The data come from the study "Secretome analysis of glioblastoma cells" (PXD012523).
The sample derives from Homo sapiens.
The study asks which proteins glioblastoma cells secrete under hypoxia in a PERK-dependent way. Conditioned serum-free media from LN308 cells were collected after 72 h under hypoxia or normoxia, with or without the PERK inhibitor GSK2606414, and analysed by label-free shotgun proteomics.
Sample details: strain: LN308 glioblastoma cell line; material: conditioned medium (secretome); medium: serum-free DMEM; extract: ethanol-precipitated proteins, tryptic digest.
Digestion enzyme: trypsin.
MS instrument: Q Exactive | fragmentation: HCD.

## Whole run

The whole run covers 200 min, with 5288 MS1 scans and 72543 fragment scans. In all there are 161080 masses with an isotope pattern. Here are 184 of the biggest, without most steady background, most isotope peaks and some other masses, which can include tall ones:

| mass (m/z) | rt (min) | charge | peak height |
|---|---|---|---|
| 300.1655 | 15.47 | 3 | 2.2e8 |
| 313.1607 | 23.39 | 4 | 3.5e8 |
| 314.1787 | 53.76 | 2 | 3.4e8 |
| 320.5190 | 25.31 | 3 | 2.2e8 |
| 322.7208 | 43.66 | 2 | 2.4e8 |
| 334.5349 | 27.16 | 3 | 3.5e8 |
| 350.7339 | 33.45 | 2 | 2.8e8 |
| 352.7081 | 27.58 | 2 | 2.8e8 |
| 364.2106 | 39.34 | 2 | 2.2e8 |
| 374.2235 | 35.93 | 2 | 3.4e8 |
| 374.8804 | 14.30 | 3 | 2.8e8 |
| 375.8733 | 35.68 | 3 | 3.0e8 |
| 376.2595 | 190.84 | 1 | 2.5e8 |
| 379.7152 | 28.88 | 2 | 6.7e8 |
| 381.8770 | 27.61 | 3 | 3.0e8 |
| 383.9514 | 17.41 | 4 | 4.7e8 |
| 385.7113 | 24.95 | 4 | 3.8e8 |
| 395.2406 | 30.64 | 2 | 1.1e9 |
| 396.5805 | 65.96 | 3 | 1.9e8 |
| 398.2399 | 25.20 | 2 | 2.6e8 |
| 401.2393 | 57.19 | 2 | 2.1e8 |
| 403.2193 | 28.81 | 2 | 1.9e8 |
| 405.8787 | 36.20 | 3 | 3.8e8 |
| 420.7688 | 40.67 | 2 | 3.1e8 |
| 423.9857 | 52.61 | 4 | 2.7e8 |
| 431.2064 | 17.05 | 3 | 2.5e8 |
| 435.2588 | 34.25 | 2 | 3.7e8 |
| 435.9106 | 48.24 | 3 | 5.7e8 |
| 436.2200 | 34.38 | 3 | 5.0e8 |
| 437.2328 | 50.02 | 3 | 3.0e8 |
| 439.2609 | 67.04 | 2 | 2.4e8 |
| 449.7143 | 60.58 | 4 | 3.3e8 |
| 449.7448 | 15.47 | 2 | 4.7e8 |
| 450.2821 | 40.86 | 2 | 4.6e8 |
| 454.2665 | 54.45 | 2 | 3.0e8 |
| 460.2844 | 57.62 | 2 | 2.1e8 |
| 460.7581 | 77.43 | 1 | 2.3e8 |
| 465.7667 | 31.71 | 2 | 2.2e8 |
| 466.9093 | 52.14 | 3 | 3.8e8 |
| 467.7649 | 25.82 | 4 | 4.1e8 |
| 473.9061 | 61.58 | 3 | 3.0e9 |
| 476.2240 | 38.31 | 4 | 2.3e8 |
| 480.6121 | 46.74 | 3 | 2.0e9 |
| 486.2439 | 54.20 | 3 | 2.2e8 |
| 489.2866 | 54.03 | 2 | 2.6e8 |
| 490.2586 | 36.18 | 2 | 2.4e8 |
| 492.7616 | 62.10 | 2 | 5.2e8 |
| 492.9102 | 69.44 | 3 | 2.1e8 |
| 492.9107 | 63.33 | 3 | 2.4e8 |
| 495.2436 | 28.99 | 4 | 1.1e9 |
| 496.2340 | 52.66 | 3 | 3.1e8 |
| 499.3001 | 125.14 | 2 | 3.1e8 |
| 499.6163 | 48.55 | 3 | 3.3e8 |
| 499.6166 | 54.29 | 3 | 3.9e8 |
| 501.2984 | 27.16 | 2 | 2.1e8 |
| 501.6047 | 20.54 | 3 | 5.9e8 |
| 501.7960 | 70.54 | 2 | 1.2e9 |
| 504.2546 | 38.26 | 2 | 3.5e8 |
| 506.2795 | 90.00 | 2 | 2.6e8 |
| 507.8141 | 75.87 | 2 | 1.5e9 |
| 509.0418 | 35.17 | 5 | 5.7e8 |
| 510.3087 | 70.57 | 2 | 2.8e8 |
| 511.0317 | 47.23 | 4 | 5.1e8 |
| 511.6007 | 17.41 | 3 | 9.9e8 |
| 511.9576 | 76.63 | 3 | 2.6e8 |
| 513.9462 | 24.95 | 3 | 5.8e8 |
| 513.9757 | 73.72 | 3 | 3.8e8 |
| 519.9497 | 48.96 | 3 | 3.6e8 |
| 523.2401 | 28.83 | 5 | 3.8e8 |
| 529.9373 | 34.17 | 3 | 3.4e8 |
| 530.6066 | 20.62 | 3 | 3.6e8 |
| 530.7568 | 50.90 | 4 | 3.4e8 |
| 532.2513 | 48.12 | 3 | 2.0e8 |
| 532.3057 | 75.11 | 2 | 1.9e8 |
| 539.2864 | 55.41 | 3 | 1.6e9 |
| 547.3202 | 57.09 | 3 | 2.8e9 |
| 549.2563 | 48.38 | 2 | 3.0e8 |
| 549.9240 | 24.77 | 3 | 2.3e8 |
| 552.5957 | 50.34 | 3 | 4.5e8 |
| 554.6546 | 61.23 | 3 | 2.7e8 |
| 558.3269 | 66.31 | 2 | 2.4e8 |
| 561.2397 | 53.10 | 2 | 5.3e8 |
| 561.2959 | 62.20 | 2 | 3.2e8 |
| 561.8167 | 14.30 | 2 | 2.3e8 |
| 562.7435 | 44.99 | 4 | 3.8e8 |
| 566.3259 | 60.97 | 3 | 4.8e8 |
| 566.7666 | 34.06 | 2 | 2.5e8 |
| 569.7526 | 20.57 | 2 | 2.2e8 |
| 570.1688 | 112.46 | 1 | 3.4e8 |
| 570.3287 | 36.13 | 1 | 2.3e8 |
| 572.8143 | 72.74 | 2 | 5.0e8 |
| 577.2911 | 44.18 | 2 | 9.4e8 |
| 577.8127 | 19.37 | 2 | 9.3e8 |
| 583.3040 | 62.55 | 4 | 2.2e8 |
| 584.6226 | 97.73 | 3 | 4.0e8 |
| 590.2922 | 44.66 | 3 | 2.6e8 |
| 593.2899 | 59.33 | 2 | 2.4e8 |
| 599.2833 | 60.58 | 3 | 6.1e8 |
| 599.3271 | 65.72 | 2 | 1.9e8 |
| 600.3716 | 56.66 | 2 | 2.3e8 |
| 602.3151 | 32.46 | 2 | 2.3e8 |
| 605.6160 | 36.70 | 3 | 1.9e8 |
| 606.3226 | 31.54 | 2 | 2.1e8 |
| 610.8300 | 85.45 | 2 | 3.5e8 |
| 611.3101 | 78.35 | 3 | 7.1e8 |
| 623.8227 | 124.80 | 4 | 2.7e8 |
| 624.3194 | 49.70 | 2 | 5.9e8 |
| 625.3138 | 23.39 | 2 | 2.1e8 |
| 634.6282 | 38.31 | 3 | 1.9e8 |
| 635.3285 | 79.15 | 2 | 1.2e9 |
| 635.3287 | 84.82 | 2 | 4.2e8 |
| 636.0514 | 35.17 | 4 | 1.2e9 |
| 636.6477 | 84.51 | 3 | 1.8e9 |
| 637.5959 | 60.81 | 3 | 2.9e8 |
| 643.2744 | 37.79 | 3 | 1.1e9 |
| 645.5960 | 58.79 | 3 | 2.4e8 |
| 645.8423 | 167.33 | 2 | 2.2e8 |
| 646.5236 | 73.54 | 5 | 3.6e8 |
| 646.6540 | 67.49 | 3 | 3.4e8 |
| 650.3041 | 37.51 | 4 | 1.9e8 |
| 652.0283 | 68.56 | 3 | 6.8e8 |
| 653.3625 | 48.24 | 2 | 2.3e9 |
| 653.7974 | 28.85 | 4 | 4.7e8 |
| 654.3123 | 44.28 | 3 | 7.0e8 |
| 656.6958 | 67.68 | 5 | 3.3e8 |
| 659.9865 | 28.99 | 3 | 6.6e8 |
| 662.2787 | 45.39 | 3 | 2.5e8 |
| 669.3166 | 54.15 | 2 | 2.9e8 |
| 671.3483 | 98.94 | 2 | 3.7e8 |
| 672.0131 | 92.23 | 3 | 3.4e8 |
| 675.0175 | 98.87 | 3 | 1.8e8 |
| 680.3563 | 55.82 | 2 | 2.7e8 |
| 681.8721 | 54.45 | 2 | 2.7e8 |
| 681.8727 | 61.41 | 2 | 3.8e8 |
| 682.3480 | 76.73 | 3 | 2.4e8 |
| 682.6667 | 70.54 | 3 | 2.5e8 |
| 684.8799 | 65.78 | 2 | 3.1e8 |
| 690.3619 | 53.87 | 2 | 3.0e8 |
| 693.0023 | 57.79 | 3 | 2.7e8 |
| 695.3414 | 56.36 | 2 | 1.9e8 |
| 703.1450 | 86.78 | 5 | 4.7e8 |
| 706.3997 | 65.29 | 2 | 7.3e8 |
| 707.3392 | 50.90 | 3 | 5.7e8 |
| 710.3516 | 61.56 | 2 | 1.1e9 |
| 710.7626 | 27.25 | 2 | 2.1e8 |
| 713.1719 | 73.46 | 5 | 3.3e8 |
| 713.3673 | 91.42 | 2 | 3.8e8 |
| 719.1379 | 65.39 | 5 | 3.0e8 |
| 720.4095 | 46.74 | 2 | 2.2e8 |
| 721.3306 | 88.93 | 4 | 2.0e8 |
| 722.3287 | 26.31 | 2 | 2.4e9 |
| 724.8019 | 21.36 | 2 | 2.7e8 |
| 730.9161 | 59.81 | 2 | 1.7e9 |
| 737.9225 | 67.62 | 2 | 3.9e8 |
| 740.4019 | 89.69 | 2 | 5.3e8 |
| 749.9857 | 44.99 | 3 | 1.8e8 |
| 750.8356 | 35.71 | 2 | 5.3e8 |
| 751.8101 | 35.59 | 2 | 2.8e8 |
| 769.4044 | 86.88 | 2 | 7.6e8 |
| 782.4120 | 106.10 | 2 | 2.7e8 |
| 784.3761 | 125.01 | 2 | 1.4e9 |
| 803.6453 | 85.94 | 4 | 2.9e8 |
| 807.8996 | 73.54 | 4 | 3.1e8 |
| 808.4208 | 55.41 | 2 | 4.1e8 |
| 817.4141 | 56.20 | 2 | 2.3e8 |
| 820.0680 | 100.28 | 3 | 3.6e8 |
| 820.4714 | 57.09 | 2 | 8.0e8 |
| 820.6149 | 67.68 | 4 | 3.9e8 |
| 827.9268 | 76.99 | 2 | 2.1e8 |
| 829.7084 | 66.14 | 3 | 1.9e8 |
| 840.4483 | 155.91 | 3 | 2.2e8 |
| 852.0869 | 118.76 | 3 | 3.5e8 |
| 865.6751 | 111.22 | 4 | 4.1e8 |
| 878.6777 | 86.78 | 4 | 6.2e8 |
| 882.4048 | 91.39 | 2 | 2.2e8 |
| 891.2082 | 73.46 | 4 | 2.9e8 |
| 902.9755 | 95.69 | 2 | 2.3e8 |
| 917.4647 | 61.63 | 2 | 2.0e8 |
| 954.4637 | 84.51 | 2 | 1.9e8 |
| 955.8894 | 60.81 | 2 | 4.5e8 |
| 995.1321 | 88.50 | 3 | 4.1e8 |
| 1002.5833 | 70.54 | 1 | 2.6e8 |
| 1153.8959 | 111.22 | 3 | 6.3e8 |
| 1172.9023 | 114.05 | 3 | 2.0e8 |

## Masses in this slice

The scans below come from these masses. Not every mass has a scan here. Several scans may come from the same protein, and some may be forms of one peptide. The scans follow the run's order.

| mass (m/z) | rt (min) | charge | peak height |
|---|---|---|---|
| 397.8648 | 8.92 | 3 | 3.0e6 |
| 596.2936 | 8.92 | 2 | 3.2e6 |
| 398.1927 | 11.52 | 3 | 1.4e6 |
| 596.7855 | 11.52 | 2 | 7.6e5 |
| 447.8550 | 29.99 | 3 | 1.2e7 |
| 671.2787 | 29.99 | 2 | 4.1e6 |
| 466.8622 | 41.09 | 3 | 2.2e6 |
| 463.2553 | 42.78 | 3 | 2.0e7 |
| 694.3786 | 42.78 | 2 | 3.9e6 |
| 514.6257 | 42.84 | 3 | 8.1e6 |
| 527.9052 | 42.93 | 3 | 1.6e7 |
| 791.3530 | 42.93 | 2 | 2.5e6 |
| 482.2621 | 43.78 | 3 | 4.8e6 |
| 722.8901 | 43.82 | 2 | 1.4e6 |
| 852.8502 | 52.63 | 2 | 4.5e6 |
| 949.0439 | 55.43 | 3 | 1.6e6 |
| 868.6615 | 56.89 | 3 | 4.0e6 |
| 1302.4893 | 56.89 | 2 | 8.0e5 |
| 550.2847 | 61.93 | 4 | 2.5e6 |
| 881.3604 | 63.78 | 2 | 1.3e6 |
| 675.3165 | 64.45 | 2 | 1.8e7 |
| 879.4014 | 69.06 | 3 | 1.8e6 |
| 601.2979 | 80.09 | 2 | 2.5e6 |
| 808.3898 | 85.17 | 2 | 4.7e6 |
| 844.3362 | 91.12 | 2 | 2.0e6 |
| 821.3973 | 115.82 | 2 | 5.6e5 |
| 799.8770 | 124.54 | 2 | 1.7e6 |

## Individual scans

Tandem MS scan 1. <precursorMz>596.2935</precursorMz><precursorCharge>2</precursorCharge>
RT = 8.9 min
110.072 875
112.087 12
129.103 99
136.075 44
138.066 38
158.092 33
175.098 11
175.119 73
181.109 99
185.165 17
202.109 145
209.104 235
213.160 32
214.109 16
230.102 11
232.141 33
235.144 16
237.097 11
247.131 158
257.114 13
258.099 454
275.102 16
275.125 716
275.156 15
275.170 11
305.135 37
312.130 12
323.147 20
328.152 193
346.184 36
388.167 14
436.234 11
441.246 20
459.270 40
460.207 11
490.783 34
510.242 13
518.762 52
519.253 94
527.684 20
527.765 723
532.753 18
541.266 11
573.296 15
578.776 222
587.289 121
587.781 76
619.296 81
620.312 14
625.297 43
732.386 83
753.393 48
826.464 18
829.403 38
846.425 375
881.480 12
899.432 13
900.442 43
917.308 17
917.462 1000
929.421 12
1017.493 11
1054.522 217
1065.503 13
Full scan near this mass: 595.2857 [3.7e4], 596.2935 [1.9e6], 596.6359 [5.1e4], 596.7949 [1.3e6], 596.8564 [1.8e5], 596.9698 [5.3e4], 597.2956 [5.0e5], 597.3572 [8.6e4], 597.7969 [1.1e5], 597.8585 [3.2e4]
Best hit: HHANLC(cam)LNGR (prob. 0.99)
Assigned peaks: imm H at 110.072, imm R-NH3 at 112.087, y1-NH3 at 158.092, y1 at 175.119, int(HA-CO) at 181.109, int(HA) at 209.104, y2 at 232.141, a2 at 247.131, b2-H2O at 257.114, b2 at 275.125, int(HAN) at 323.147, b3-H2O at 328.152, y3 at 346.184, int(NLC(cam)) at 388.167, y4 at 459.270, b4 at 460.207, y9-NH3++ at 519.253, y9++ at 527.765, b5 at 573.296, prec-H2O++ at 587.289, prec-NH3++ at 587.781, y5 at 619.296, y6 at 732.386, y7-NH3 at 829.403, y7 at 846.425, y8-NH3 at 900.442, y8 at 917.462, y9 at 1054.522

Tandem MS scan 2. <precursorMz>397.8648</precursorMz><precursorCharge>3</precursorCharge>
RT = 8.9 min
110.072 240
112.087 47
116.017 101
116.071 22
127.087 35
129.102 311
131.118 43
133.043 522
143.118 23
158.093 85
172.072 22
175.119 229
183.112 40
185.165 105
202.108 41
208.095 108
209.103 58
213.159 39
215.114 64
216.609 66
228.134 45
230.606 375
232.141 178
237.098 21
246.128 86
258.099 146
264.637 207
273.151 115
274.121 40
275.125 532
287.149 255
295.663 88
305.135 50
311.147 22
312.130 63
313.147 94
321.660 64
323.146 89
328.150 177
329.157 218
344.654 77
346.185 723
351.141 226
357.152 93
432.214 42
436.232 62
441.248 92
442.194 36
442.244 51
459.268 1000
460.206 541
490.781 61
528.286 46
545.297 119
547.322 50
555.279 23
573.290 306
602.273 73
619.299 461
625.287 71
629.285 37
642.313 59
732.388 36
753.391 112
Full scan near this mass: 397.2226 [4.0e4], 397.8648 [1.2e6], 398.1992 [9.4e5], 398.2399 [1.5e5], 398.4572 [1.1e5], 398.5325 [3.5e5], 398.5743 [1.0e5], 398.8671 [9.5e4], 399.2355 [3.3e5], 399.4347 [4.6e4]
The same neutral mass as scan 1, in a different charge state and at about the same time. The peaks in common include that scan's b4, b5, y1, y2, y3, y4, y5 and y6.
Best hit: HHANLC(cam)LNGR (prob. 0.99)
Assigned peaks: imm H at 110.072, imm R-NH3 at 112.087, imm C(cam) at 133.043, y1-NH3 at 158.093, int(NG) at 172.072, y1 at 175.119, int(HA) at 209.103, y2-NH3 at 215.114, int(NL) at 228.134, b4++ at 230.606, y2 at 232.141, int(LC(cam)-CO) at 246.128, int(LC(cam)) at 274.121, b2 at 275.125, b5++ at 287.149, int(HAN) at 323.146, b3-H2O at 328.150, y3-NH3 at 329.157, y3 at 346.185, a4 at 432.214, int(HANL) at 436.232, b4-H2O at 442.194, y4-NH3 at 442.244, y4 at 459.268, b4 at 460.206, a5 at 545.297, b5-H2O at 555.279, b5 at 573.290, y5-NH3 at 602.273, y5 at 619.299, y6 at 732.388

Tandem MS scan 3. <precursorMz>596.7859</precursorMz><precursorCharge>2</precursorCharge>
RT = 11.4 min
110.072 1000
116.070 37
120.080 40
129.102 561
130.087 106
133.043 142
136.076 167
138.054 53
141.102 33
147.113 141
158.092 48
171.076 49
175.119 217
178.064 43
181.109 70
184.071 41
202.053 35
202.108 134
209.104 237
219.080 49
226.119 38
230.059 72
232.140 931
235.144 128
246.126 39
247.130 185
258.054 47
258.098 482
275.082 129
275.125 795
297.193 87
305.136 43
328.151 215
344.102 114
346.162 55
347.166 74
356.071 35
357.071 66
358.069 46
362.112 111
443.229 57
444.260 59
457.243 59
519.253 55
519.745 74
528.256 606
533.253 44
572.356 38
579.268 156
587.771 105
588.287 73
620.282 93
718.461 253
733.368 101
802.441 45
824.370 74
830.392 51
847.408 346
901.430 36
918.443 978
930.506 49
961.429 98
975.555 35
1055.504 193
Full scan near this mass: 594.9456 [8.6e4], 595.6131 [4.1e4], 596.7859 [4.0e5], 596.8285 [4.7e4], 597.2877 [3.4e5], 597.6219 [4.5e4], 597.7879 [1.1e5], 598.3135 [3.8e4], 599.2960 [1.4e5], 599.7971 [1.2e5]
Relative to scan 2, this peptide measures about 0.98 Da heavier. Recurring here: that scan's b2, y1 and y2. Shifted by that mass: that scan's y3 to 347.166, y5 to 620.282, y6 to 733.368.
Best hit: HHANLC(cam)LN(deam)GR (prob. 0.99)
Assigned peaks: imm H at 110.072, imm C(cam) at 133.043, y1-NH3 at 158.092, y1 at 175.119, int(HA-CO) at 181.109, int(HA) at 209.104, y2 at 232.140, a2 at 247.130, b2 at 275.125, b3-H2O at 328.151, b3 at 346.162, y3 at 347.166, y4-NH3 at 443.229, y9-NH3++ at 519.745, y9++ at 528.256, y5 at 620.282, y6 at 733.368, y7 at 847.408, y8 at 918.443, b8 at 961.429, y9 at 1055.504

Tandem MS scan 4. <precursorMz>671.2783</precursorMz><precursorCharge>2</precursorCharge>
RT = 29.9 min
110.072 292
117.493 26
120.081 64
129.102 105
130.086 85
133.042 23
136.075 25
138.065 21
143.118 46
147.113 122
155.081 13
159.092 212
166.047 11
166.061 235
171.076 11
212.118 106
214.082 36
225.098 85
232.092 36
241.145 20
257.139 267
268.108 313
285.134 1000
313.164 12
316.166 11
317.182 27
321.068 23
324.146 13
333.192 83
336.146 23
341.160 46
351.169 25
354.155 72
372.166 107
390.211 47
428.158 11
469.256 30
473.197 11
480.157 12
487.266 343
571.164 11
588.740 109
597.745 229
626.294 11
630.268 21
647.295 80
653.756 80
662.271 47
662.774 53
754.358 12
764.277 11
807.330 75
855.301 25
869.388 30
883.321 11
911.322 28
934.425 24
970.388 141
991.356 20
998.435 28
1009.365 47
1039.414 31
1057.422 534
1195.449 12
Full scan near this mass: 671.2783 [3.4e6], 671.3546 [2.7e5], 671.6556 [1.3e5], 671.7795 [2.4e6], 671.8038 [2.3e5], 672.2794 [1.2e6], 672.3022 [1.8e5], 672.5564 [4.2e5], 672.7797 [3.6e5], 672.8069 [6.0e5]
Best hit: FHSYC(cam)C(cam)PGWK (prob. 0.99)
Assigned peaks: imm H at 110.072, imm F at 120.081, y1-H2O at 129.102, y1-NH3 at 130.086, imm C(cam) at 133.042, imm Y at 136.075, y1 at 147.113, int(PG) at 155.081, imm W at 159.092, int(HS) at 225.098, a2 at 257.139, b2 at 285.134, y2-NH3 at 316.166, int(C(cam)C(cam)) at 321.068, y2 at 333.192, int(PGW) at 341.160, b3-H2O at 354.155, b3 at 372.166, y3 at 390.211, y4-H2O at 469.256, y4 at 487.266, int(SYC(cam)C(cam)) at 571.164, y9-H2O++ at 588.740, y9++ at 597.745, y5-NH3 at 630.268, y5 at 647.295, prec-H2O++ at 662.271, prec-H2O++ M+1 at 662.774, y6 at 807.330, y7 at 970.388, b8-H2O at 991.356, b8 at 1009.365, y8-H2O at 1039.414, y8 at 1057.422, b9 at 1195.449

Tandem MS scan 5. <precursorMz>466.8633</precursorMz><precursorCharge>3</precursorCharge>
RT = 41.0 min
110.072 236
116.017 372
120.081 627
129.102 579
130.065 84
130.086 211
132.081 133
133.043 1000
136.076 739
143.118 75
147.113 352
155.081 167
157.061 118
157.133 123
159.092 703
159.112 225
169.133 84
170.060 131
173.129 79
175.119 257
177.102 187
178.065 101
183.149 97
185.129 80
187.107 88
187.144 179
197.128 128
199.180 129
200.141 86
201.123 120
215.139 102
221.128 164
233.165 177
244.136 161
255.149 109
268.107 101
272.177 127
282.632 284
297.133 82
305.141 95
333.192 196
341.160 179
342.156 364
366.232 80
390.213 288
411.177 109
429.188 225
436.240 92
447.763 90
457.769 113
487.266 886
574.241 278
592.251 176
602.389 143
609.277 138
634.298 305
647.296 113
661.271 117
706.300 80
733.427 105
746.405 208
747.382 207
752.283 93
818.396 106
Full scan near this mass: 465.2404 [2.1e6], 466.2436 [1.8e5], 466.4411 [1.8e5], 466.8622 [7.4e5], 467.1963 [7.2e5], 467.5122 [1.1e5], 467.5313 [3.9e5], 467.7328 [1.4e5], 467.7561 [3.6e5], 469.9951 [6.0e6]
Against scan 4, the neutral mass is about 57.03 Da heavier. The peaks in common include that scan's y1, y2, y3, y4 and y5. Shifted by that mass: scan 4's b2 to 342.156, b3 to 429.188.
Best hit: (cam)-FHSYC(cam)C(cam)PGWK (prob. 0.55); alternatively FH(cam)SYC(cam)C(cam)PGWK (prob. 0.20)
The fragments leave the site open.
Assigned peaks (first sequence): imm H at 110.072, imm F at 120.081, y1-H2O at 129.102, y1-NH3 at 130.086, imm C(cam) at 133.043, imm Y at 136.076, y1 at 147.113, int(PG) at 155.081, imm W at 159.092, a1 at 177.102, y4++ at 244.136, y2 at 333.192, int(PGW) at 341.160, b2 at 342.156, y3 at 390.213, b3-H2O at 411.177, b3 at 429.188, y4 at 487.266, b4-H2O at 574.241, b4 at 592.251, y5 at 647.296, b5 at 752.283

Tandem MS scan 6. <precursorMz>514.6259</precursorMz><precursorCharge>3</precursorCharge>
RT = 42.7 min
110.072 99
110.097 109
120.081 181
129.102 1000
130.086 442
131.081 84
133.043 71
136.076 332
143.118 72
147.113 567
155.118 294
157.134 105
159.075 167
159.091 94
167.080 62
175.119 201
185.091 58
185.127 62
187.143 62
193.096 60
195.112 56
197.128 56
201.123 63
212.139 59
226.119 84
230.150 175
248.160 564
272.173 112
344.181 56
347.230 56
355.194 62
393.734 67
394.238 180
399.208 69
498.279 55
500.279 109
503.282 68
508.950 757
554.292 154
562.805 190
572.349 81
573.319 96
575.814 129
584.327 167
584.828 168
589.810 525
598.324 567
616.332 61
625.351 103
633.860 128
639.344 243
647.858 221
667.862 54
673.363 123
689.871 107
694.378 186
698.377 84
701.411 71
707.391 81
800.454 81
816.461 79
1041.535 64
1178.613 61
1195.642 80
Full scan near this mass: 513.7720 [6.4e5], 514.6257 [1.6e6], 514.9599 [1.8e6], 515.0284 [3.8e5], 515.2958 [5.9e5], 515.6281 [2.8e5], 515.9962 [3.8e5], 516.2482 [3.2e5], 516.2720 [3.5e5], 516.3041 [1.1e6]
Best hit: (+26)-KGVC(cam)VRPFPGAVTK (prob. 0.90)
Assigned peaks: imm F at 120.081, y1-H2O at 129.102, y1-NH3 at 130.086, imm C(cam) at 133.043, y1 at 147.113, b1 at 155.118, b2-NH3 at 195.112, y4-NH3++ at 201.123, b2 at 212.139, int(PGA) at 226.119, y2-H2O at 230.150, y2 at 248.160, y3 at 347.230, b6-NH3++ at 355.194, int(RPFP) at 498.279, prec-NH3+++ at 508.950, b10-NH3++ at 554.292, b10++ at 562.805, b11-NH3++ at 589.810, b11++ at 598.324, y11++ at 616.332, b12-NH3++ at 639.344, b12++ at 647.858, b13-NH3++ at 689.871, y13++ at 694.378, b13++ at 698.377, y8 at 816.461, b11-NH3 at 1178.613, b11 at 1195.642

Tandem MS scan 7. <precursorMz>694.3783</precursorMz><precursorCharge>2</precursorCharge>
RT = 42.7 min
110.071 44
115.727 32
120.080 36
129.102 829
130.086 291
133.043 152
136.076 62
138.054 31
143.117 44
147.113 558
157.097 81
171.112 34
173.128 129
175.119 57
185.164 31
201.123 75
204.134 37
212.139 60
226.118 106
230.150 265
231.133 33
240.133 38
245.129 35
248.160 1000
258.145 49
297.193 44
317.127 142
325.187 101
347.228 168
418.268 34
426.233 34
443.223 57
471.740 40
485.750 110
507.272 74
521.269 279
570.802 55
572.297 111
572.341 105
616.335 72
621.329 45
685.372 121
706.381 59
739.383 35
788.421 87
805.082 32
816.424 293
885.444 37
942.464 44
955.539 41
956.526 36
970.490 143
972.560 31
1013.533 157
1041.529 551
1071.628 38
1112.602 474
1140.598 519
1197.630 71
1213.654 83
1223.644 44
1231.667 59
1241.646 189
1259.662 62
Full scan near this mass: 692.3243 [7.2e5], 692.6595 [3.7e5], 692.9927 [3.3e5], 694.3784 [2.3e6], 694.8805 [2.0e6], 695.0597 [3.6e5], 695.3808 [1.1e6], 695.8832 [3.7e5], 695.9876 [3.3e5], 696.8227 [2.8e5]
Against scan 6, the neutral mass is about 154.11 Da lighter. Shared peaks include that scan's y1, y2, y3 and y11++. Shifted by that mass, divided by the ion's charge: that scan's b10++ to 485.750 (b9++ here), b11 to 1041.529 (b10 here), b11++ to 521.269 (b10++ here), b12++ to 570.802 (b11++ here), b13++ to 621.329 (b12++ here).
Best hit: GVC(cam)VRPFPGAVTK (prob. 0.99)
Assigned peaks: imm F at 120.080, a2 at 129.102, y1-NH3 at 130.086, imm C(cam) at 133.043, int(AV-CO) at 143.117, y1 at 147.113, b2 at 157.097, int(AV) at 171.112, int(VT-CO) at 173.128, int(VT) at 201.123, int(PGA) at 226.118, y2-H2O at 230.150, y2-NH3 at 231.133, int(PF) at 245.129, y2 at 248.160, b3 at 317.127, int(PGAV) at 325.187, y3 at 347.228, y4 at 418.268, int(PGAVT) at 426.233, b9++ at 485.750, b10++ at 521.269, b11++ at 570.802, b5 at 572.297, y6 at 572.341, y11++ at 616.335, b12++ at 621.329, prec-H2O++ at 685.372, a7 at 788.421, b7 at 816.424, y9-NH3 at 955.539, b9 at 970.490, y9 at 972.560, a10 at 1013.533, b10 at 1041.529, y10 at 1071.628, a11 at 1112.602, b11 at 1140.598, y11-H2O at 1213.654, b12-H2O at 1223.644, y11 at 1231.667, b12 at 1241.646

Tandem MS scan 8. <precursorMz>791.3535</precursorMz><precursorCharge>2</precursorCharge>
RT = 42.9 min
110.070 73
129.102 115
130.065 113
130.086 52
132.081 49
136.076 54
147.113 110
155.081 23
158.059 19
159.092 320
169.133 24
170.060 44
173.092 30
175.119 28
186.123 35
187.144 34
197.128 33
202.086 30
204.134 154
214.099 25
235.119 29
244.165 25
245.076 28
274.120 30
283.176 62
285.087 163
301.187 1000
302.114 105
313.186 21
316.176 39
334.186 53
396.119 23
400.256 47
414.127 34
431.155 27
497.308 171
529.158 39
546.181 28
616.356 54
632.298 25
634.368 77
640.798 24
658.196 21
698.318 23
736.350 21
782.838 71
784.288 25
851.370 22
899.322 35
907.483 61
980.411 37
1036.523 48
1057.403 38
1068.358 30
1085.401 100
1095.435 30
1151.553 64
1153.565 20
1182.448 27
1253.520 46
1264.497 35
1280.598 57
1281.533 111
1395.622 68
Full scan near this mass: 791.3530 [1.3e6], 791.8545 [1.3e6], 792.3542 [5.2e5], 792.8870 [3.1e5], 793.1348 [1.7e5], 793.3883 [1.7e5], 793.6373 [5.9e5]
Best hit: WDEDEC(cam)IHPVPGK (prob. 0.99)
Assigned peaks: imm H at 110.070, y1-H2O at 129.102, y1-NH3 at 130.086, y1 at 147.113, int(PG) at 155.081, imm W at 159.092, int(PV-CO) at 169.133, y2-H2O at 186.123, int(PV) at 197.128, y2 at 204.134, int(HP) at 235.119, int(DE) at 245.076, a2 at 274.120, y3-H2O at 283.176, y3 at 301.187, b2 at 302.114, int(HPV) at 334.186, y4 at 400.256, b3 at 431.155, y5 at 497.308, b4 at 546.181, y6 at 634.368, y11++ at 640.798, y12++ at 698.318, prec-NH3++ at 782.838, y8 at 907.483, y9 at 1036.523, a8 at 1057.403, b8 at 1085.401, y10 at 1151.553, b9 at 1182.448, y11 at 1280.598, y12 at 1395.622

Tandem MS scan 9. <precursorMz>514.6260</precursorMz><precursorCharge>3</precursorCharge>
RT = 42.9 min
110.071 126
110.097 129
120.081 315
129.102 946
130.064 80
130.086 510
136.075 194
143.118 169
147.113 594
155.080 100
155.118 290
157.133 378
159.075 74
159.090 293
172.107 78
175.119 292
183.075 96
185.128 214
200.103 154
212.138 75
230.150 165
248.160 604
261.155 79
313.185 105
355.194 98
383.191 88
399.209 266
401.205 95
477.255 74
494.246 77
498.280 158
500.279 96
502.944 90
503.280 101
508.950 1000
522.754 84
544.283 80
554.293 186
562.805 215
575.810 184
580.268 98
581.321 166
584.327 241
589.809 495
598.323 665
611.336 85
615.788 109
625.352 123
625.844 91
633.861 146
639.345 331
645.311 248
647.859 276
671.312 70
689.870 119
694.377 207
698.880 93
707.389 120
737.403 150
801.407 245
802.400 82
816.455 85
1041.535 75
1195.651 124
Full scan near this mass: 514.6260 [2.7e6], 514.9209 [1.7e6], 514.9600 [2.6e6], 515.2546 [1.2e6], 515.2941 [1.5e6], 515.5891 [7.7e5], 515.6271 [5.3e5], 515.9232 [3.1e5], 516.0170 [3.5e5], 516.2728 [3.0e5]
The same precursor as scan 6 and at about the same time. Recurring here: that scan's b2, b10++, b11++, b12++, y1, y2, y8 and y13++.
Best hit: (+26)-KGVC(cam)VRPFPGAVTK (prob. 0.85)
Assigned peaks: imm F at 120.081, y1-H2O at 129.102, y1-NH3 at 130.086, y1 at 147.113, int(PG) at 155.080, b1 at 155.118, b2 at 212.138, y2-H2O at 230.150, y2 at 248.160, b6-NH3++ at 355.194, b8-NH3++ at 477.255, int(RPFP) at 498.280, prec-NH3+++ at 508.950, b10-NH3++ at 554.293, b10++ at 562.805, b11-NH3++ at 589.809, b11++ at 598.323, b12-NH3++ at 639.345, b12++ at 647.859, b13-NH3++ at 689.870, y13++ at 694.377, y8 at 816.455

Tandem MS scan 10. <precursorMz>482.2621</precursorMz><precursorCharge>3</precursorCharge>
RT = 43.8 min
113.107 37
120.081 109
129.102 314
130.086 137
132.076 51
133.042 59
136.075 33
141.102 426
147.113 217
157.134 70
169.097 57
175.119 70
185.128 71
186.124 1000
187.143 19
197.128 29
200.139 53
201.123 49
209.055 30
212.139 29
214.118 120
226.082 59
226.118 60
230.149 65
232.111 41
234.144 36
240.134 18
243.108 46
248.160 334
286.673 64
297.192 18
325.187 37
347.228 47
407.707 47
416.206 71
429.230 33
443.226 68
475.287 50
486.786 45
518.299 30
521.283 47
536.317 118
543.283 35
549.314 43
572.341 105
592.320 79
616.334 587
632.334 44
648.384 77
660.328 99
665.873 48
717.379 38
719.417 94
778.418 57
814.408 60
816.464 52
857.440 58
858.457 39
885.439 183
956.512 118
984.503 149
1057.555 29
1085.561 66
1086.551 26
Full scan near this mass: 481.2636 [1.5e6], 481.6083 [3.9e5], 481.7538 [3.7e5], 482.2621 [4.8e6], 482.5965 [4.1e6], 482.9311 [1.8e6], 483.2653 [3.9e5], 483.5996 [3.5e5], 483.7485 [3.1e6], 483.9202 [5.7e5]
Relative to scan 7, this peptide measures about 57.02 Da heavier. Shared peaks include scan 7's y1, y2, y3, y6 and y11++. Shifted by that mass: that scan's b2 to 214.118, y4 to 475.287 (y5 here).
Best hit: (cam)-GVC(cam)VRPFPGAVTK (prob. 0.85)
Assigned peaks: imm F at 120.081, y1-H2O at 129.102, y1-NH3 at 130.086, imm C(cam) at 133.042, y1 at 147.113, a2 at 186.124, y4-NH3++ at 201.123, b2 at 214.118, int(PGA) at 226.118, y2-H2O at 230.149, y2 at 248.160, y6++ at 286.673, int(PGAV) at 325.187, y3 at 347.228, int(C(cam)VR) at 416.206, y5 at 475.287, y9++ at 486.786, y10++ at 536.317, y6 at 572.341, y11++ at 616.334, y12++ at 665.873, y7 at 719.417, y8 at 816.464

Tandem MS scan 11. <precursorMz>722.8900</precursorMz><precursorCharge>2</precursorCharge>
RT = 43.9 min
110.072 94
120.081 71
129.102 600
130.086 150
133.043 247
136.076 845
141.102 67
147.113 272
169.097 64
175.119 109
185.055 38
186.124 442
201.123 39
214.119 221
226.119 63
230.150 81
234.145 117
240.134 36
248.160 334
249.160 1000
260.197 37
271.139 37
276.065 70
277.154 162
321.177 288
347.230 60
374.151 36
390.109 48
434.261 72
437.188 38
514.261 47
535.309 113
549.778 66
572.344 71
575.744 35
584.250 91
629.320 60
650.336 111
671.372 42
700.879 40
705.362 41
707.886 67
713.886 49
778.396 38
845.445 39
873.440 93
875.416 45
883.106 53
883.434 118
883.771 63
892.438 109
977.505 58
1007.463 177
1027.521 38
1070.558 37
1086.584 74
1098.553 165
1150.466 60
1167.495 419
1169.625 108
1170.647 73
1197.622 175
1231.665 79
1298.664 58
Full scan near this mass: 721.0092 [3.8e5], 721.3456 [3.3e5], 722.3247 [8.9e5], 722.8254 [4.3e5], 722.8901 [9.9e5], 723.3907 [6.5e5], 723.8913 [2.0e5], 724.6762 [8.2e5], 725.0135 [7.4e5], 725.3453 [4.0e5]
Best hit: (cam)-GVC(cam)VRPFPGAVTK (prob. 0.50)
Assigned peaks: imm F at 120.081, y1-H2O at 129.102, y1-NH3 at 130.086, imm C(cam) at 133.043, y1 at 147.113, a2 at 186.124, b2 at 214.119, int(PGA) at 226.119, y2-H2O at 230.150, y2 at 248.160, y3 at 347.230, b3 at 374.151, b9++ at 514.261, b10++ at 549.778, y6 at 572.344, b5 at 629.320, prec-H2O++ at 713.886, a7 at 845.445, b7 at 873.440, b9 at 1027.521, a10 at 1070.558, b10 at 1098.553, a11 at 1169.625, b11 at 1197.622, y11 at 1231.665, b12 at 1298.664

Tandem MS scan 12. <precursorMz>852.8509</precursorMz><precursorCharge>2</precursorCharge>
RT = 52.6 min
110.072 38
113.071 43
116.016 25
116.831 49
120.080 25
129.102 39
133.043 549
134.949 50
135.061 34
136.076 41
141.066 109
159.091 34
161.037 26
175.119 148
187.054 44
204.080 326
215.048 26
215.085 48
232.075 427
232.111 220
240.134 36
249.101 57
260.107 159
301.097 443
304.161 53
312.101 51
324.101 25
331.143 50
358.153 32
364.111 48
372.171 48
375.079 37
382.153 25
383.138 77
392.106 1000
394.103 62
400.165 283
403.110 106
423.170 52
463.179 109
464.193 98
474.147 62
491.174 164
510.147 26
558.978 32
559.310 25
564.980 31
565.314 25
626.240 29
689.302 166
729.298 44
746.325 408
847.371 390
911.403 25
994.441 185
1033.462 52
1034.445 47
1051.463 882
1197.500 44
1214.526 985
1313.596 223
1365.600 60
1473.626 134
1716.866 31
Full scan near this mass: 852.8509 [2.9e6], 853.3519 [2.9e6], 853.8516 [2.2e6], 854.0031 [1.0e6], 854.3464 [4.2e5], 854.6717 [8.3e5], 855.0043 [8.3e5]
Best hit: C(cam)AC(cam)VYGFTGPQC(cam)ER (prob. 0.99)
Assigned peaks: imm F at 120.080, a1 at 133.043, imm Y at 136.076, y1 at 175.119, a2 at 204.080, b2 at 232.075, int(C(cam)V-CO) at 232.111, int(C(cam)V) at 260.107, y2 at 304.161, int(AC(cam)V) at 331.143, a3 at 364.111, b3 at 392.106, int(C(cam)VY) at 423.170, a4 at 463.179, y3 at 464.193, b4 at 491.174, y5 at 689.302, y6-NH3 at 729.298, y6 at 746.325, y7 at 847.371, y8 at 994.441, y9-NH3 at 1034.445, y9 at 1051.463, y10-NH3 at 1197.500, y10 at 1214.526, y11 at 1313.596, y12 at 1473.626

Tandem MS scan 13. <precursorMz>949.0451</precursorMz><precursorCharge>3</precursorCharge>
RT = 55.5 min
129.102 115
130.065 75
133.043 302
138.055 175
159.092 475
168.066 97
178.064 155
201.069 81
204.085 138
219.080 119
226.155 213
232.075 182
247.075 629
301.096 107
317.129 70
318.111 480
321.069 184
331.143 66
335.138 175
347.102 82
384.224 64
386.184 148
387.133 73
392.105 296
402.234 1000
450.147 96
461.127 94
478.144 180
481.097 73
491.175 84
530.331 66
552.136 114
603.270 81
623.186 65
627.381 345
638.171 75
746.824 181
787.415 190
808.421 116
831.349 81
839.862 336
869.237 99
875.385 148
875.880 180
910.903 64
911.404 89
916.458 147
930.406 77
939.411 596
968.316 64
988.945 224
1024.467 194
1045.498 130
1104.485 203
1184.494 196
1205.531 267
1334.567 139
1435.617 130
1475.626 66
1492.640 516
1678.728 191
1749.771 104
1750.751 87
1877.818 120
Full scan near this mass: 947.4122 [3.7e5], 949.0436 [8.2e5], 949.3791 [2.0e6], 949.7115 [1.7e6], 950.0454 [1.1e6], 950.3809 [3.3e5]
Best hit: MDAC(cam)C(cam)C(cam)AVGAAWGTEC(cam)EEC(cam)PKPGTK (prob. 0.99)
Assigned peaks: y1-H2O at 129.102, imm C(cam) at 133.043, imm W at 159.092, a2 at 219.080, int(PK) at 226.155, int(AC(cam)) at 232.075, b2 at 247.075, b3 at 318.111, int(C(cam)C(cam)) at 321.069, int(C(cam)AV) at 331.143, int(DAC(cam)) at 347.102, y4-H2O at 384.224, int(C(cam)PK) at 386.184, int(EC(cam)P) at 387.133, int(AC(cam)C(cam)) at 392.105, y4 at 402.234, a4 at 450.147, b4 at 478.144, int(C(cam)C(cam)C(cam)) at 481.097, int(C(cam)C(cam)AV) at 491.175, y5 at 530.331, int(AC(cam)C(cam)C(cam)) at 552.136, y10++ at 603.270, y6 at 627.381, b5 at 638.171, y13++ at 746.824, y7 at 787.415, y14-NH3++ at 831.349, y14++ at 839.862, b7 at 869.237, y15++ at 875.385, y15++ M+1 at 875.880, y16++ at 910.903, y16++ M+1 at 911.404, y8 at 916.458, y17-H2O++ at 930.406, y17++ at 939.411, b8 at 968.316, y18++ at 988.945, y19++ at 1024.467, y9 at 1045.498, y20++ at 1104.485, y21++ at 1184.494, y10 at 1205.531, y11 at 1334.567, y12 at 1435.617, y13-NH3 at 1475.626, y13 at 1492.640, y14 at 1678.728, y15 at 1749.771, y17 at 1877.818

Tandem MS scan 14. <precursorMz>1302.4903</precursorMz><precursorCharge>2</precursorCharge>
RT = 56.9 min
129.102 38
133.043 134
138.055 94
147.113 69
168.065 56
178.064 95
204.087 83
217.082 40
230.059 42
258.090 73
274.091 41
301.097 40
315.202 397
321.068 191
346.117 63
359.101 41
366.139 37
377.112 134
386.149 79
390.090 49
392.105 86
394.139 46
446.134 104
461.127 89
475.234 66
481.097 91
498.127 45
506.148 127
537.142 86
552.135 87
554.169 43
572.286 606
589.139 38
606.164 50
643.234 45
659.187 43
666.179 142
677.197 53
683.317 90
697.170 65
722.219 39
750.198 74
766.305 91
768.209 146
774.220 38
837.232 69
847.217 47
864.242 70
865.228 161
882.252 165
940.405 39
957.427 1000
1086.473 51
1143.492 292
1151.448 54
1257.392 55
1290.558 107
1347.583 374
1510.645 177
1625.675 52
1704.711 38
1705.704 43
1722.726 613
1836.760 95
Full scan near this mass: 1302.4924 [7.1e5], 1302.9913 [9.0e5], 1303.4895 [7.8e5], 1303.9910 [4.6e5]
Best hit: SEC(cam)C(cam)C(cam)ANPDYGFGEPC(cam)QPC(cam)PAK (prob. 0.99)
Assigned peaks: y1-H2O at 129.102, imm C(cam) at 133.043, y1 at 147.113, b2 at 217.082, int(PC(cam)) at 258.090, y3 at 315.202, int(C(cam)C(cam)) at 321.068, int(C(cam)AN) at 346.117, b3-H2O at 359.101, b3 at 377.112, int(PC(cam)Q) at 386.149, int(C(cam)C(cam)A) at 392.105, y4 at 475.234, int(C(cam)C(cam)C(cam)) at 481.097, int(C(cam)C(cam)AN) at 506.148, b4 at 537.142, int(C(cam)C(cam)C(cam)A) at 552.135, y5 at 572.286, int(PC(cam)QPC(cam)) at 643.234, y6-NH3 at 683.317, b5 at 697.170, b6-H2O at 750.198, b6 at 768.209, b7-H2O at 864.242, b7-NH3 at 865.228, b7 at 882.252, y8-NH3 at 940.405, y8 at 957.427, y9 at 1086.473, y10 at 1143.492, b10 at 1257.392, y11 at 1290.558, y12 at 1347.583, y13 at 1510.645, y14 at 1625.675, y15-H2O at 1704.711, y15-NH3 at 1705.704, y15 at 1722.726, y16 at 1836.760

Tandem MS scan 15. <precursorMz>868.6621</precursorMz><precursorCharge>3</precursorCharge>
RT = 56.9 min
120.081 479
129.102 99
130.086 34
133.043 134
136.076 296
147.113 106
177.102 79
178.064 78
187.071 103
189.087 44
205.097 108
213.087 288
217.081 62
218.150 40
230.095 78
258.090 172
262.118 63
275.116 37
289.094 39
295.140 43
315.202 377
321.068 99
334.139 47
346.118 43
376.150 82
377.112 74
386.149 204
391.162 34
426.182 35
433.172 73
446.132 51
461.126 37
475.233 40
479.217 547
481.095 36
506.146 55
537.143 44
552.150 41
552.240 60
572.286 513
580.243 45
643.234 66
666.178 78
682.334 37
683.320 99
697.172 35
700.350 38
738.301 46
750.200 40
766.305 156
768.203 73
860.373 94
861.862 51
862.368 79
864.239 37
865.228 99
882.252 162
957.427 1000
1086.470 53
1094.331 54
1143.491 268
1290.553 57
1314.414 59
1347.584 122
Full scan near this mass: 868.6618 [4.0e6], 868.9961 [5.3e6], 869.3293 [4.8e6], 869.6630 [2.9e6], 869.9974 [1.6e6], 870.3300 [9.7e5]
Same neutral mass as scan 14, in a different charge state and at about the same time. Recurring here: that scan's y3, y4, y5, y8, y9, y10, y11 and y12.
Best hit: SEC(cam)C(cam)C(cam)ANPDYGFGEPC(cam)QPC(cam)PAK (prob. 0.99)
Assigned peaks: imm F at 120.081, y1-H2O at 129.102, y1-NH3 at 130.086, imm C(cam) at 133.043, imm Y at 136.076, y1 at 147.113, int(GF-CO) at 177.102, int(GE) at 187.071, a2 at 189.087, int(GF) at 205.097, int(PD) at 213.087, b2 at 217.081, y2 at 218.150, int(PC(cam)-CO) at 230.095, int(PC(cam)) at 258.090, int(GFG) at 262.118, int(C(cam)Q) at 289.094, y3 at 315.202, int(C(cam)C(cam)) at 321.068, int(FGE) at 334.139, int(C(cam)AN) at 346.118, int(PDY) at 376.150, b3 at 377.112, int(PC(cam)Q) at 386.149, int(GFGE) at 391.162, int(PC(cam)PA) at 426.182, int(PDYG) at 433.172, y4 at 475.233, y8++ at 479.217, int(C(cam)C(cam)C(cam)) at 481.095, int(C(cam)C(cam)AN) at 506.146, b4 at 537.143, y5 at 572.286, int(PDYGF) at 580.243, int(PC(cam)QPC(cam)) at 643.234, y6-NH3 at 683.320, b5 at 697.172, y6 at 700.350, b6-H2O at 750.200, b6 at 768.203, y7 at 860.373, y15++ at 861.862, y15++ M+1 at 862.368, b7-H2O at 864.239, b7-NH3 at 865.228, b7 at 882.252, y8 at 957.427, y9 at 1086.470, b9 at 1094.331, y10 at 1143.491, y11 at 1290.553, b11 at 1314.414, y12 at 1347.584

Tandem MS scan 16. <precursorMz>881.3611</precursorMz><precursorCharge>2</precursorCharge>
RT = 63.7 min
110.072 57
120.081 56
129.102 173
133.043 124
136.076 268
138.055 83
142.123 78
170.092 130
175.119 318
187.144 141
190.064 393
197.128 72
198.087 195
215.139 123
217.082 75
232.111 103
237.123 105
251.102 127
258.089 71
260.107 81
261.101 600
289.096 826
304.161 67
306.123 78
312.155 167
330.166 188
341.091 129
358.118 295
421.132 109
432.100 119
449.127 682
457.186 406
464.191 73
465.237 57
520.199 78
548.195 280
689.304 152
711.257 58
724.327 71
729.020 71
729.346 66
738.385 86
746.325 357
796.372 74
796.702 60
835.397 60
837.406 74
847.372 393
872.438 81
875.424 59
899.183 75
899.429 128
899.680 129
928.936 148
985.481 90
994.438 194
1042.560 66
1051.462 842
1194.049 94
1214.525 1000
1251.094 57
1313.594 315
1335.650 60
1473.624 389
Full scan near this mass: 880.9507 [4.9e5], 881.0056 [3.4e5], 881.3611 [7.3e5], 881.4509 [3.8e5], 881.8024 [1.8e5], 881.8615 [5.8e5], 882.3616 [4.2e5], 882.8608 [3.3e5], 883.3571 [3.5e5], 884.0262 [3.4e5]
Relative to scan 12, this peptide measures about 57.02 Da heavier. The peaks in common include scan 12's y5, y6, y7, y8, y9, y10, y11 and y12. Moved by the same mass: scan 12's b2 to 289.096, b3 to 449.127, b4 to 548.195.
Best hit: (cam)-C(cam)AC(cam)VYGFTGPQC(cam)ER (prob. 0.70)
Assigned peaks: imm F at 120.081, imm C(cam) at 133.043, imm Y at 136.076, y1 at 175.119, a1 at 190.064, int(C(cam)V-CO) at 232.111, int(C(cam)V) at 260.107, a2 at 261.101, b2 at 289.096, y2 at 304.161, a3 at 421.132, b3 at 449.127, y3 at 464.191, a4 at 520.199, b4 at 548.195, y5 at 689.304, b5 at 711.257, y6 at 746.325, y7 at 847.372, y8 at 994.438, y9 at 1051.462, y10 at 1214.525, y11 at 1313.594, y12 at 1473.624

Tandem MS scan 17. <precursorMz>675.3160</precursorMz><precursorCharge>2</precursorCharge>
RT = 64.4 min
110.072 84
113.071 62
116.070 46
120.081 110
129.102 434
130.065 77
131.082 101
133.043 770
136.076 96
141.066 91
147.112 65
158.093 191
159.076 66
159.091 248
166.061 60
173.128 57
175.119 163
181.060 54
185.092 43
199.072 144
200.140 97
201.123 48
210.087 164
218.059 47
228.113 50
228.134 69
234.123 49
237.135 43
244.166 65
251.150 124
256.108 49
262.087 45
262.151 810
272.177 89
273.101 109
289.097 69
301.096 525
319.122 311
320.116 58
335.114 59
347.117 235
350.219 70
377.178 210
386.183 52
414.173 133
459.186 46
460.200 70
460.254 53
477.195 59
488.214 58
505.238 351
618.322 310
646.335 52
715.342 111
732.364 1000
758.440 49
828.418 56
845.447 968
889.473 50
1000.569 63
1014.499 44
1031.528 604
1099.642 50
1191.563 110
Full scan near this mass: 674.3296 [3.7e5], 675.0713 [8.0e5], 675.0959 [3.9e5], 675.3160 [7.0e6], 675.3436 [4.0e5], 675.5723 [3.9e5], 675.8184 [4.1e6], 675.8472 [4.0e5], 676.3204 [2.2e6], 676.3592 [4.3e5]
Best hit: GTC(cam)WLNIQDSR (prob. 0.99)
Assigned peaks: a2 at 131.082, imm C(cam) at 133.043, b2-H2O at 141.066, y1-NH3 at 158.093, b2 at 159.076, imm W at 159.091, y1 at 175.119, int(LN-CO) at 200.140, int(LN) at 228.134, int(TC(cam)) at 262.087, y2 at 262.151, b3-H2O at 301.096, int(C(cam)W-CO) at 319.122, int(C(cam)W) at 347.117, y3 at 377.178, int(C(cam)WL) at 460.200, y4-NH3 at 488.214, y4 at 505.238, y5 at 618.322, y6-NH3 at 715.342, y6 at 732.364, y7-NH3 at 828.418, y7 at 845.447, y8-NH3 at 1014.499, y8 at 1031.528, y9 at 1191.563

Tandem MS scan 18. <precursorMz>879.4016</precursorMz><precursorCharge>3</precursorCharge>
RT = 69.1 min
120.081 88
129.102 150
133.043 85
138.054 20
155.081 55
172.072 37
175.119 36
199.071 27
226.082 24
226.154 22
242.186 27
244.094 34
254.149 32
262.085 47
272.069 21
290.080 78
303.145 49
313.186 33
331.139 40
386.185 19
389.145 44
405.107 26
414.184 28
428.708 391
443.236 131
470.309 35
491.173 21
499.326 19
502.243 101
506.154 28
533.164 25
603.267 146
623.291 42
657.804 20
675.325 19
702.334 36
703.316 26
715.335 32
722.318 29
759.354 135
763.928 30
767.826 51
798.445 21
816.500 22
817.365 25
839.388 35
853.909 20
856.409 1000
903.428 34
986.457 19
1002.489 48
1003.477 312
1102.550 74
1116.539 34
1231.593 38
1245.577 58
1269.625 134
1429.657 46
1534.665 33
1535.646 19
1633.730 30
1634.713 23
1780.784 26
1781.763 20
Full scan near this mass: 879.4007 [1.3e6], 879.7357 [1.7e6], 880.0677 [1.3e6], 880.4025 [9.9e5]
Best hit: IKGVTC(cam)EDVNEC(cam)EVFPGVC(cam)PNGR (prob. 0.99)
Assigned peaks: imm F at 120.081, imm C(cam) at 133.043, int(PG) at 155.081, int(NG) at 172.072, y1 at 175.119, int(NE-H2O) at 226.082, b2 at 242.186, int(NE) at 244.094, int(PGV) at 254.149, int(TC(cam)) at 262.085, int(C(cam)E-H2O) at 272.069, int(C(cam)E) at 290.080, b7-NH3++ at 386.185, int(C(cam)ED) at 405.107, int(PGVC(cam)) at 414.184, y8++ at 428.708, y4 at 443.236, b5 at 499.326, y9++ at 502.243, int(TC(cam)ED) at 506.154, int(NEC(cam)E) at 533.164, y5 at 603.267, b11++ at 623.291, y6 at 702.334, b12++ at 703.316, y7 at 759.354, b13++ at 767.826, b14++ at 817.365, y8-NH3 at 839.388, y8 at 856.409, b8 at 903.428, y9-NH3 at 986.457, b9 at 1002.489, y9 at 1003.477, y10 at 1102.550, b10 at 1116.539, y11 at 1231.593, b11 at 1245.577, b13 at 1534.665, b14 at 1633.730, y14 at 1634.713, b15 at 1780.784

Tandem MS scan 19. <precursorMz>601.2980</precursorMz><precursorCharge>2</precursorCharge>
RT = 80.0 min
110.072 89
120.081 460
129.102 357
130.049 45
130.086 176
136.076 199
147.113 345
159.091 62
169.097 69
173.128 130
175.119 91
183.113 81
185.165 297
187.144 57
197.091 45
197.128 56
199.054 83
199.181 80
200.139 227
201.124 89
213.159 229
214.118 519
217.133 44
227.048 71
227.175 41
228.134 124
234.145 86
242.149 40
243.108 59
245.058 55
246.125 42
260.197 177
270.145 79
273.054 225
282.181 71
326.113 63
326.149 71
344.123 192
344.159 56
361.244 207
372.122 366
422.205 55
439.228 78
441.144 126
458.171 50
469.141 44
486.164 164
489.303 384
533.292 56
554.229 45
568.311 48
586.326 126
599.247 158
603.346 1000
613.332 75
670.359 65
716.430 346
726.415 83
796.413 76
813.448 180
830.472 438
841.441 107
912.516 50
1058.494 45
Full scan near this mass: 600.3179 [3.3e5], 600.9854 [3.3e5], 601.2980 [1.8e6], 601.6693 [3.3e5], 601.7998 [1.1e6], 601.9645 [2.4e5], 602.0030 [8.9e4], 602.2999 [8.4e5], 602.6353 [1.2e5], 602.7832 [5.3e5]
Best hit: C(pyrocam)EVNINGATLK (prob. 0.75)
Assigned peaks: y1-H2O at 129.102, y1-NH3 at 130.086, y1 at 147.113, int(NI-CO) at 200.139, int(VN) at 214.118, int(NI) at 228.134, int(NGA) at 243.108, a2 at 245.058, y2 at 260.197, b2 at 273.054, a3 at 344.123, int(NGAT) at 344.159, y3 at 361.244, b3 at 372.122, a4 at 458.171, b4-NH3 at 469.141, b4 at 486.164, y5 at 489.303, b5 at 599.247, y6 at 603.346, y7 at 716.430, y8-NH3 at 813.448, y8 at 830.472, y9-NH3 at 912.516

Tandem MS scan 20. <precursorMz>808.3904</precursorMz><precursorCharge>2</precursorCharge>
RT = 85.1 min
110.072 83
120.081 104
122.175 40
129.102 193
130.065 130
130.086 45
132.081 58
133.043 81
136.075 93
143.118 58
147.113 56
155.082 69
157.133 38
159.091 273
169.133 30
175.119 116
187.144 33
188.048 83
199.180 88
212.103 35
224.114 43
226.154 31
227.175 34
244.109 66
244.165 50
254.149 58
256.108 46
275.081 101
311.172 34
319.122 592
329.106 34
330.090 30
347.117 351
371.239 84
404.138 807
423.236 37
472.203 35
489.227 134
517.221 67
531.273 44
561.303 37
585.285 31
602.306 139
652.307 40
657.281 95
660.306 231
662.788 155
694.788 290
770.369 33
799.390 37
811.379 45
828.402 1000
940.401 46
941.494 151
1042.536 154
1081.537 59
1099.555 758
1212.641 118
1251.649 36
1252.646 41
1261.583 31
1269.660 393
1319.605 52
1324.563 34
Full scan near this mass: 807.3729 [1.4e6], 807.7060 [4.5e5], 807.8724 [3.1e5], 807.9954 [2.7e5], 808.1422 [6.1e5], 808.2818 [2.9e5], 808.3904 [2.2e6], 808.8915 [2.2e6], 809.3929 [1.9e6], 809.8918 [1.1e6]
Best hit: C(cam)WGIGTIPEAC(cam)PVR (prob. 0.99)
Assigned peaks: a1 at 133.043, imm W at 159.091, y1 at 175.119, int(WG) at 244.109, a2 at 319.122, b2-H2O at 329.106, b2 at 347.117, y3 at 371.239, b3 at 404.138, a4 at 489.227, b4 at 517.221, y4 at 531.273, y5-NH3 at 585.285, y5 at 602.306, b6-H2O at 657.281, b7-H2O at 770.369, prec-H2O++ at 799.390, y7-NH3 at 811.379, y7 at 828.402, y8 at 941.494, y9 at 1042.536, y10-H2O at 1081.537, y10 at 1099.555, y11 at 1212.641, y12-H2O at 1251.649, y12-H2O M+1 at 1252.646, y12 at 1269.660

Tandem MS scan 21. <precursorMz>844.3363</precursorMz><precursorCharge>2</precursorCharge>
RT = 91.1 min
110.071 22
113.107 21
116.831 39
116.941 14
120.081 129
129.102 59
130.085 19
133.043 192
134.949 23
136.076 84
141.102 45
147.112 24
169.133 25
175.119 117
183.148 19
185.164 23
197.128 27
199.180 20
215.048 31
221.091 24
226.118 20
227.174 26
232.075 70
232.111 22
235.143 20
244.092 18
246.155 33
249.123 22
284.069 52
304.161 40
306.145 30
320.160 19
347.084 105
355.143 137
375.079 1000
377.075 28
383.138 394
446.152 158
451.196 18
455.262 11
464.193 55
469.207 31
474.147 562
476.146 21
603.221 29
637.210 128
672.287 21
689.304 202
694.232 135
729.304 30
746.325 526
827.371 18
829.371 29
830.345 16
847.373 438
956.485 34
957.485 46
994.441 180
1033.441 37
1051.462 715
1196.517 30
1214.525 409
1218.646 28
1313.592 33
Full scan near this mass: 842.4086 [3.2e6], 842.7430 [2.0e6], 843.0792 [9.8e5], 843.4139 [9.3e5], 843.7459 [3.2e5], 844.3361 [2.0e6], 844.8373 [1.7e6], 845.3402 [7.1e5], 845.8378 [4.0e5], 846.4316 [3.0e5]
Best hit: none found

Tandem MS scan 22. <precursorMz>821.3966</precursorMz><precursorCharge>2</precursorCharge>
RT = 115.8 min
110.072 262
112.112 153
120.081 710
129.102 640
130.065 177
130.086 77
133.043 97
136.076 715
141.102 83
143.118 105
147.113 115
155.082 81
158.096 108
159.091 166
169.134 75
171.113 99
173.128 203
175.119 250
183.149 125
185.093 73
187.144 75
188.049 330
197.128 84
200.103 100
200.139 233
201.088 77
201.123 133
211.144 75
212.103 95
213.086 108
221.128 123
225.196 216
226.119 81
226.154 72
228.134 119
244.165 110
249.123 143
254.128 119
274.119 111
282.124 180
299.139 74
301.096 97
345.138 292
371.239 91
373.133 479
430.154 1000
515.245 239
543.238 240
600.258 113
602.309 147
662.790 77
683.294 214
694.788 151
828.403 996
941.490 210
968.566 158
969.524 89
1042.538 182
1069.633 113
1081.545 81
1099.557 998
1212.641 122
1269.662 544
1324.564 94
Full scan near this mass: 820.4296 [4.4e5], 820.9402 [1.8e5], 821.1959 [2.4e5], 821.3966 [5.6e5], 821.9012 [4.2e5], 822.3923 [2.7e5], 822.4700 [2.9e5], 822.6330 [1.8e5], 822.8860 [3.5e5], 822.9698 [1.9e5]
Against scan 20, the neutral mass is about 26.01 Da heavier. The peaks in common include scan 20's y3, y5, y7, y8, y9, y10, y11 and y12. Moved by the same mass: that scan's b2 to 373.133, b3 to 430.154, b4 to 543.238.
Best hit: (+26)-C(cam)WGIGTIPEAC(cam)PVR (prob. 0.90)
Assigned peaks: imm C(cam) at 133.043, int(GI-CO) at 143.118, imm W at 159.091, int(PV-CO) at 169.134, int(GI) at 171.113, y1 at 175.119, int(IP-CO) at 183.149, int(PV) at 197.128, int(EA) at 201.088, int(IP) at 211.144, int(GIG) at 228.134, a2 at 345.138, y3 at 371.239, b2 at 373.133, b3 at 430.154, a4 at 515.245, b4 at 543.238, b5 at 600.258, y5 at 602.309, b6-H2O at 683.294, y7 at 828.403, y8 at 941.490, y9 at 1042.538, y10-H2O at 1081.545, y10 at 1099.557, y11 at 1212.641, y12 at 1269.662

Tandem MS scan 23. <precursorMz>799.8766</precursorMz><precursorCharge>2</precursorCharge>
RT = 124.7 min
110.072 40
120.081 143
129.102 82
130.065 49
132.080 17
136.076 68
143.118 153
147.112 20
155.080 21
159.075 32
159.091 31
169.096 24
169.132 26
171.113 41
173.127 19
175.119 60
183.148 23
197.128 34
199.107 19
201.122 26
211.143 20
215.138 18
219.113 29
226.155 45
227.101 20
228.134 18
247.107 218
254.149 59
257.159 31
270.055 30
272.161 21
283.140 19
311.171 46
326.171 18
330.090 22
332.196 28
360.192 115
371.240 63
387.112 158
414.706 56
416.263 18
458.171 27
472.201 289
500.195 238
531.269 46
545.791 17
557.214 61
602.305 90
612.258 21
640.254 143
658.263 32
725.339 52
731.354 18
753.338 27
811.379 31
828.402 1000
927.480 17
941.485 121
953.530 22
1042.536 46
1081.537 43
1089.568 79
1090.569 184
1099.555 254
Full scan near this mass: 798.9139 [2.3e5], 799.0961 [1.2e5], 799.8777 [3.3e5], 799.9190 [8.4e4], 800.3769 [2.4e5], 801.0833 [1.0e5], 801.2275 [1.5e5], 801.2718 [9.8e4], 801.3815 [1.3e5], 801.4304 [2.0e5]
Against scan 20, this peptide measures about 17.03 Da lighter. The peaks in common include that scan's y1, y3, y4, y5, y7, y8, y9 and y10. Moved by the same mass: scan 20's b2 to 330.090, b3 to 387.112, b4 to 500.195.
Best hit: C(pyrocam)WGIGTIPEAC(cam)PVR (prob. 0.75)
Assigned peaks: int(GI-CO) at 143.118, int(GT) at 159.075, imm W at 159.091, int(PV-CO) at 169.132, int(GI) at 171.113, y1 at 175.119, int(IP-CO) at 183.148, int(PV) at 197.128, int(PE-CO) at 199.107, int(IP) at 211.143, int(TI) at 215.138, int(PE) at 227.101, int(GIG) at 228.134, int(IGT-H2O) at 254.149, y2-NH3 at 257.159, int(IGT) at 272.161, b2 at 330.090, y3 at 371.240, b3 at 387.112, y7++ at 414.706, int(PEAC(cam)) at 458.171, a4 at 472.201, b4 at 500.195, y4 at 531.269, b5 at 557.214, y5 at 602.305, b6-H2O at 640.254, b6 at 658.263, y6 at 731.354, b7-H2O at 753.338, y7-NH3 at 811.379, y7 at 828.402, y8 at 941.485, y9 at 1042.536, y10-H2O at 1081.537, y10 at 1099.555

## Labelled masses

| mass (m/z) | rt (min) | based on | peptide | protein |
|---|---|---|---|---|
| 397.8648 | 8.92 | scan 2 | HHANLC(cam)LNGR | FBN2 |
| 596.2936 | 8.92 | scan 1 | HHANLC(cam)LNGR | FBN2 |
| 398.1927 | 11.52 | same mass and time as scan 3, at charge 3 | HHANLC(cam)LN(deam)GR | FBN2 |
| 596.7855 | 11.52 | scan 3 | HHANLC(cam)LN(deam)GR | FBN2 |
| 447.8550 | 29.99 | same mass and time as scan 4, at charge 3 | FHSYC(cam)C(cam)PGWK | FBN2 |
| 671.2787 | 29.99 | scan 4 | FHSYC(cam)C(cam)PGWK | FBN2 |
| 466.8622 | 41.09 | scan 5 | (cam)-FHSYC(cam)C(cam)PGWK (uncertain) | FBN2, if the peptide is right |
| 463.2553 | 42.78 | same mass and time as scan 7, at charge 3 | GVC(cam)VRPFPGAVTK | FBN2 |
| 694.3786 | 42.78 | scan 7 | GVC(cam)VRPFPGAVTK | FBN2 |
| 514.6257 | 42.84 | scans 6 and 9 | (+26)-KGVC(cam)VRPFPGAVTK | FBN2 |
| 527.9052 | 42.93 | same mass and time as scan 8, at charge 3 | WDEDEC(cam)IHPVPGK | FBN2 |
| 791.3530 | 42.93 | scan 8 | WDEDEC(cam)IHPVPGK | FBN2 |
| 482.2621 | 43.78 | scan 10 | (cam)-GVC(cam)VRPFPGAVTK | FBN2 |
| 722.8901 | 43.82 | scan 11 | (cam)-GVC(cam)VRPFPGAVTK (only a guess) | FBN2, if the peptide is right |
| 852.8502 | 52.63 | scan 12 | C(cam)AC(cam)VYGFTGPQC(cam)ER | FBN2 |
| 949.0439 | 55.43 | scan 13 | MDAC(cam)C(cam)C(cam)AVGAAWGTEC(cam)EEC(cam)PKPGTK | FBN2 |
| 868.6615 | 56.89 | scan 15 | SEC(cam)C(cam)C(cam)ANPDYGFGEPC(cam)QPC(cam)PAK | FBN2 |
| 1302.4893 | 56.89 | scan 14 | SEC(cam)C(cam)C(cam)ANPDYGFGEPC(cam)QPC(cam)PAK | FBN2 |
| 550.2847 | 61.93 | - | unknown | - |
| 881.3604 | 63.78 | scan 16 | (cam)-C(cam)AC(cam)VYGFTGPQC(cam)ER (uncertain) | FBN2, if the peptide is right |
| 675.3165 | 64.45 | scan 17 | GTC(cam)WLNIQDSR | FBN2 |
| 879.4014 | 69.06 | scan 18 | IKGVTC(cam)EDVNEC(cam)EVFPGVC(cam)PNGR | FBN2 |
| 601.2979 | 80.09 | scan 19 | C(pyrocam)EVNINGATLK (uncertain) | FBN2, if the peptide is right |
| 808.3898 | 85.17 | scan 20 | C(cam)WGIGTIPEAC(cam)PVR | FBN2 |
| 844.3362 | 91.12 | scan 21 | unknown | - |
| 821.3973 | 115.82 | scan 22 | (+26)-C(cam)WGIGTIPEAC(cam)PVR | FBN2 |
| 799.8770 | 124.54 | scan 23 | C(pyrocam)WGIGTIPEAC(cam)PVR (uncertain) | FBN2, if the peptide is right |

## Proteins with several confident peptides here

- Scans 1, 2, 3, 4, 6, 7, 8, 9, 10, 12, 13, 14, 15, 17, 18, 20 and 22: 11 peptides of Fibrillin-2 (FBN2, P35556). These scans cover residues 93-102, 196-209, 395-408, 500-509, 712-747, 896-906, 948-970, 1007-1019 and 1022-1046 of its 2912 residues. Scans 5, 11, 16, 19 and 23 may belong here too.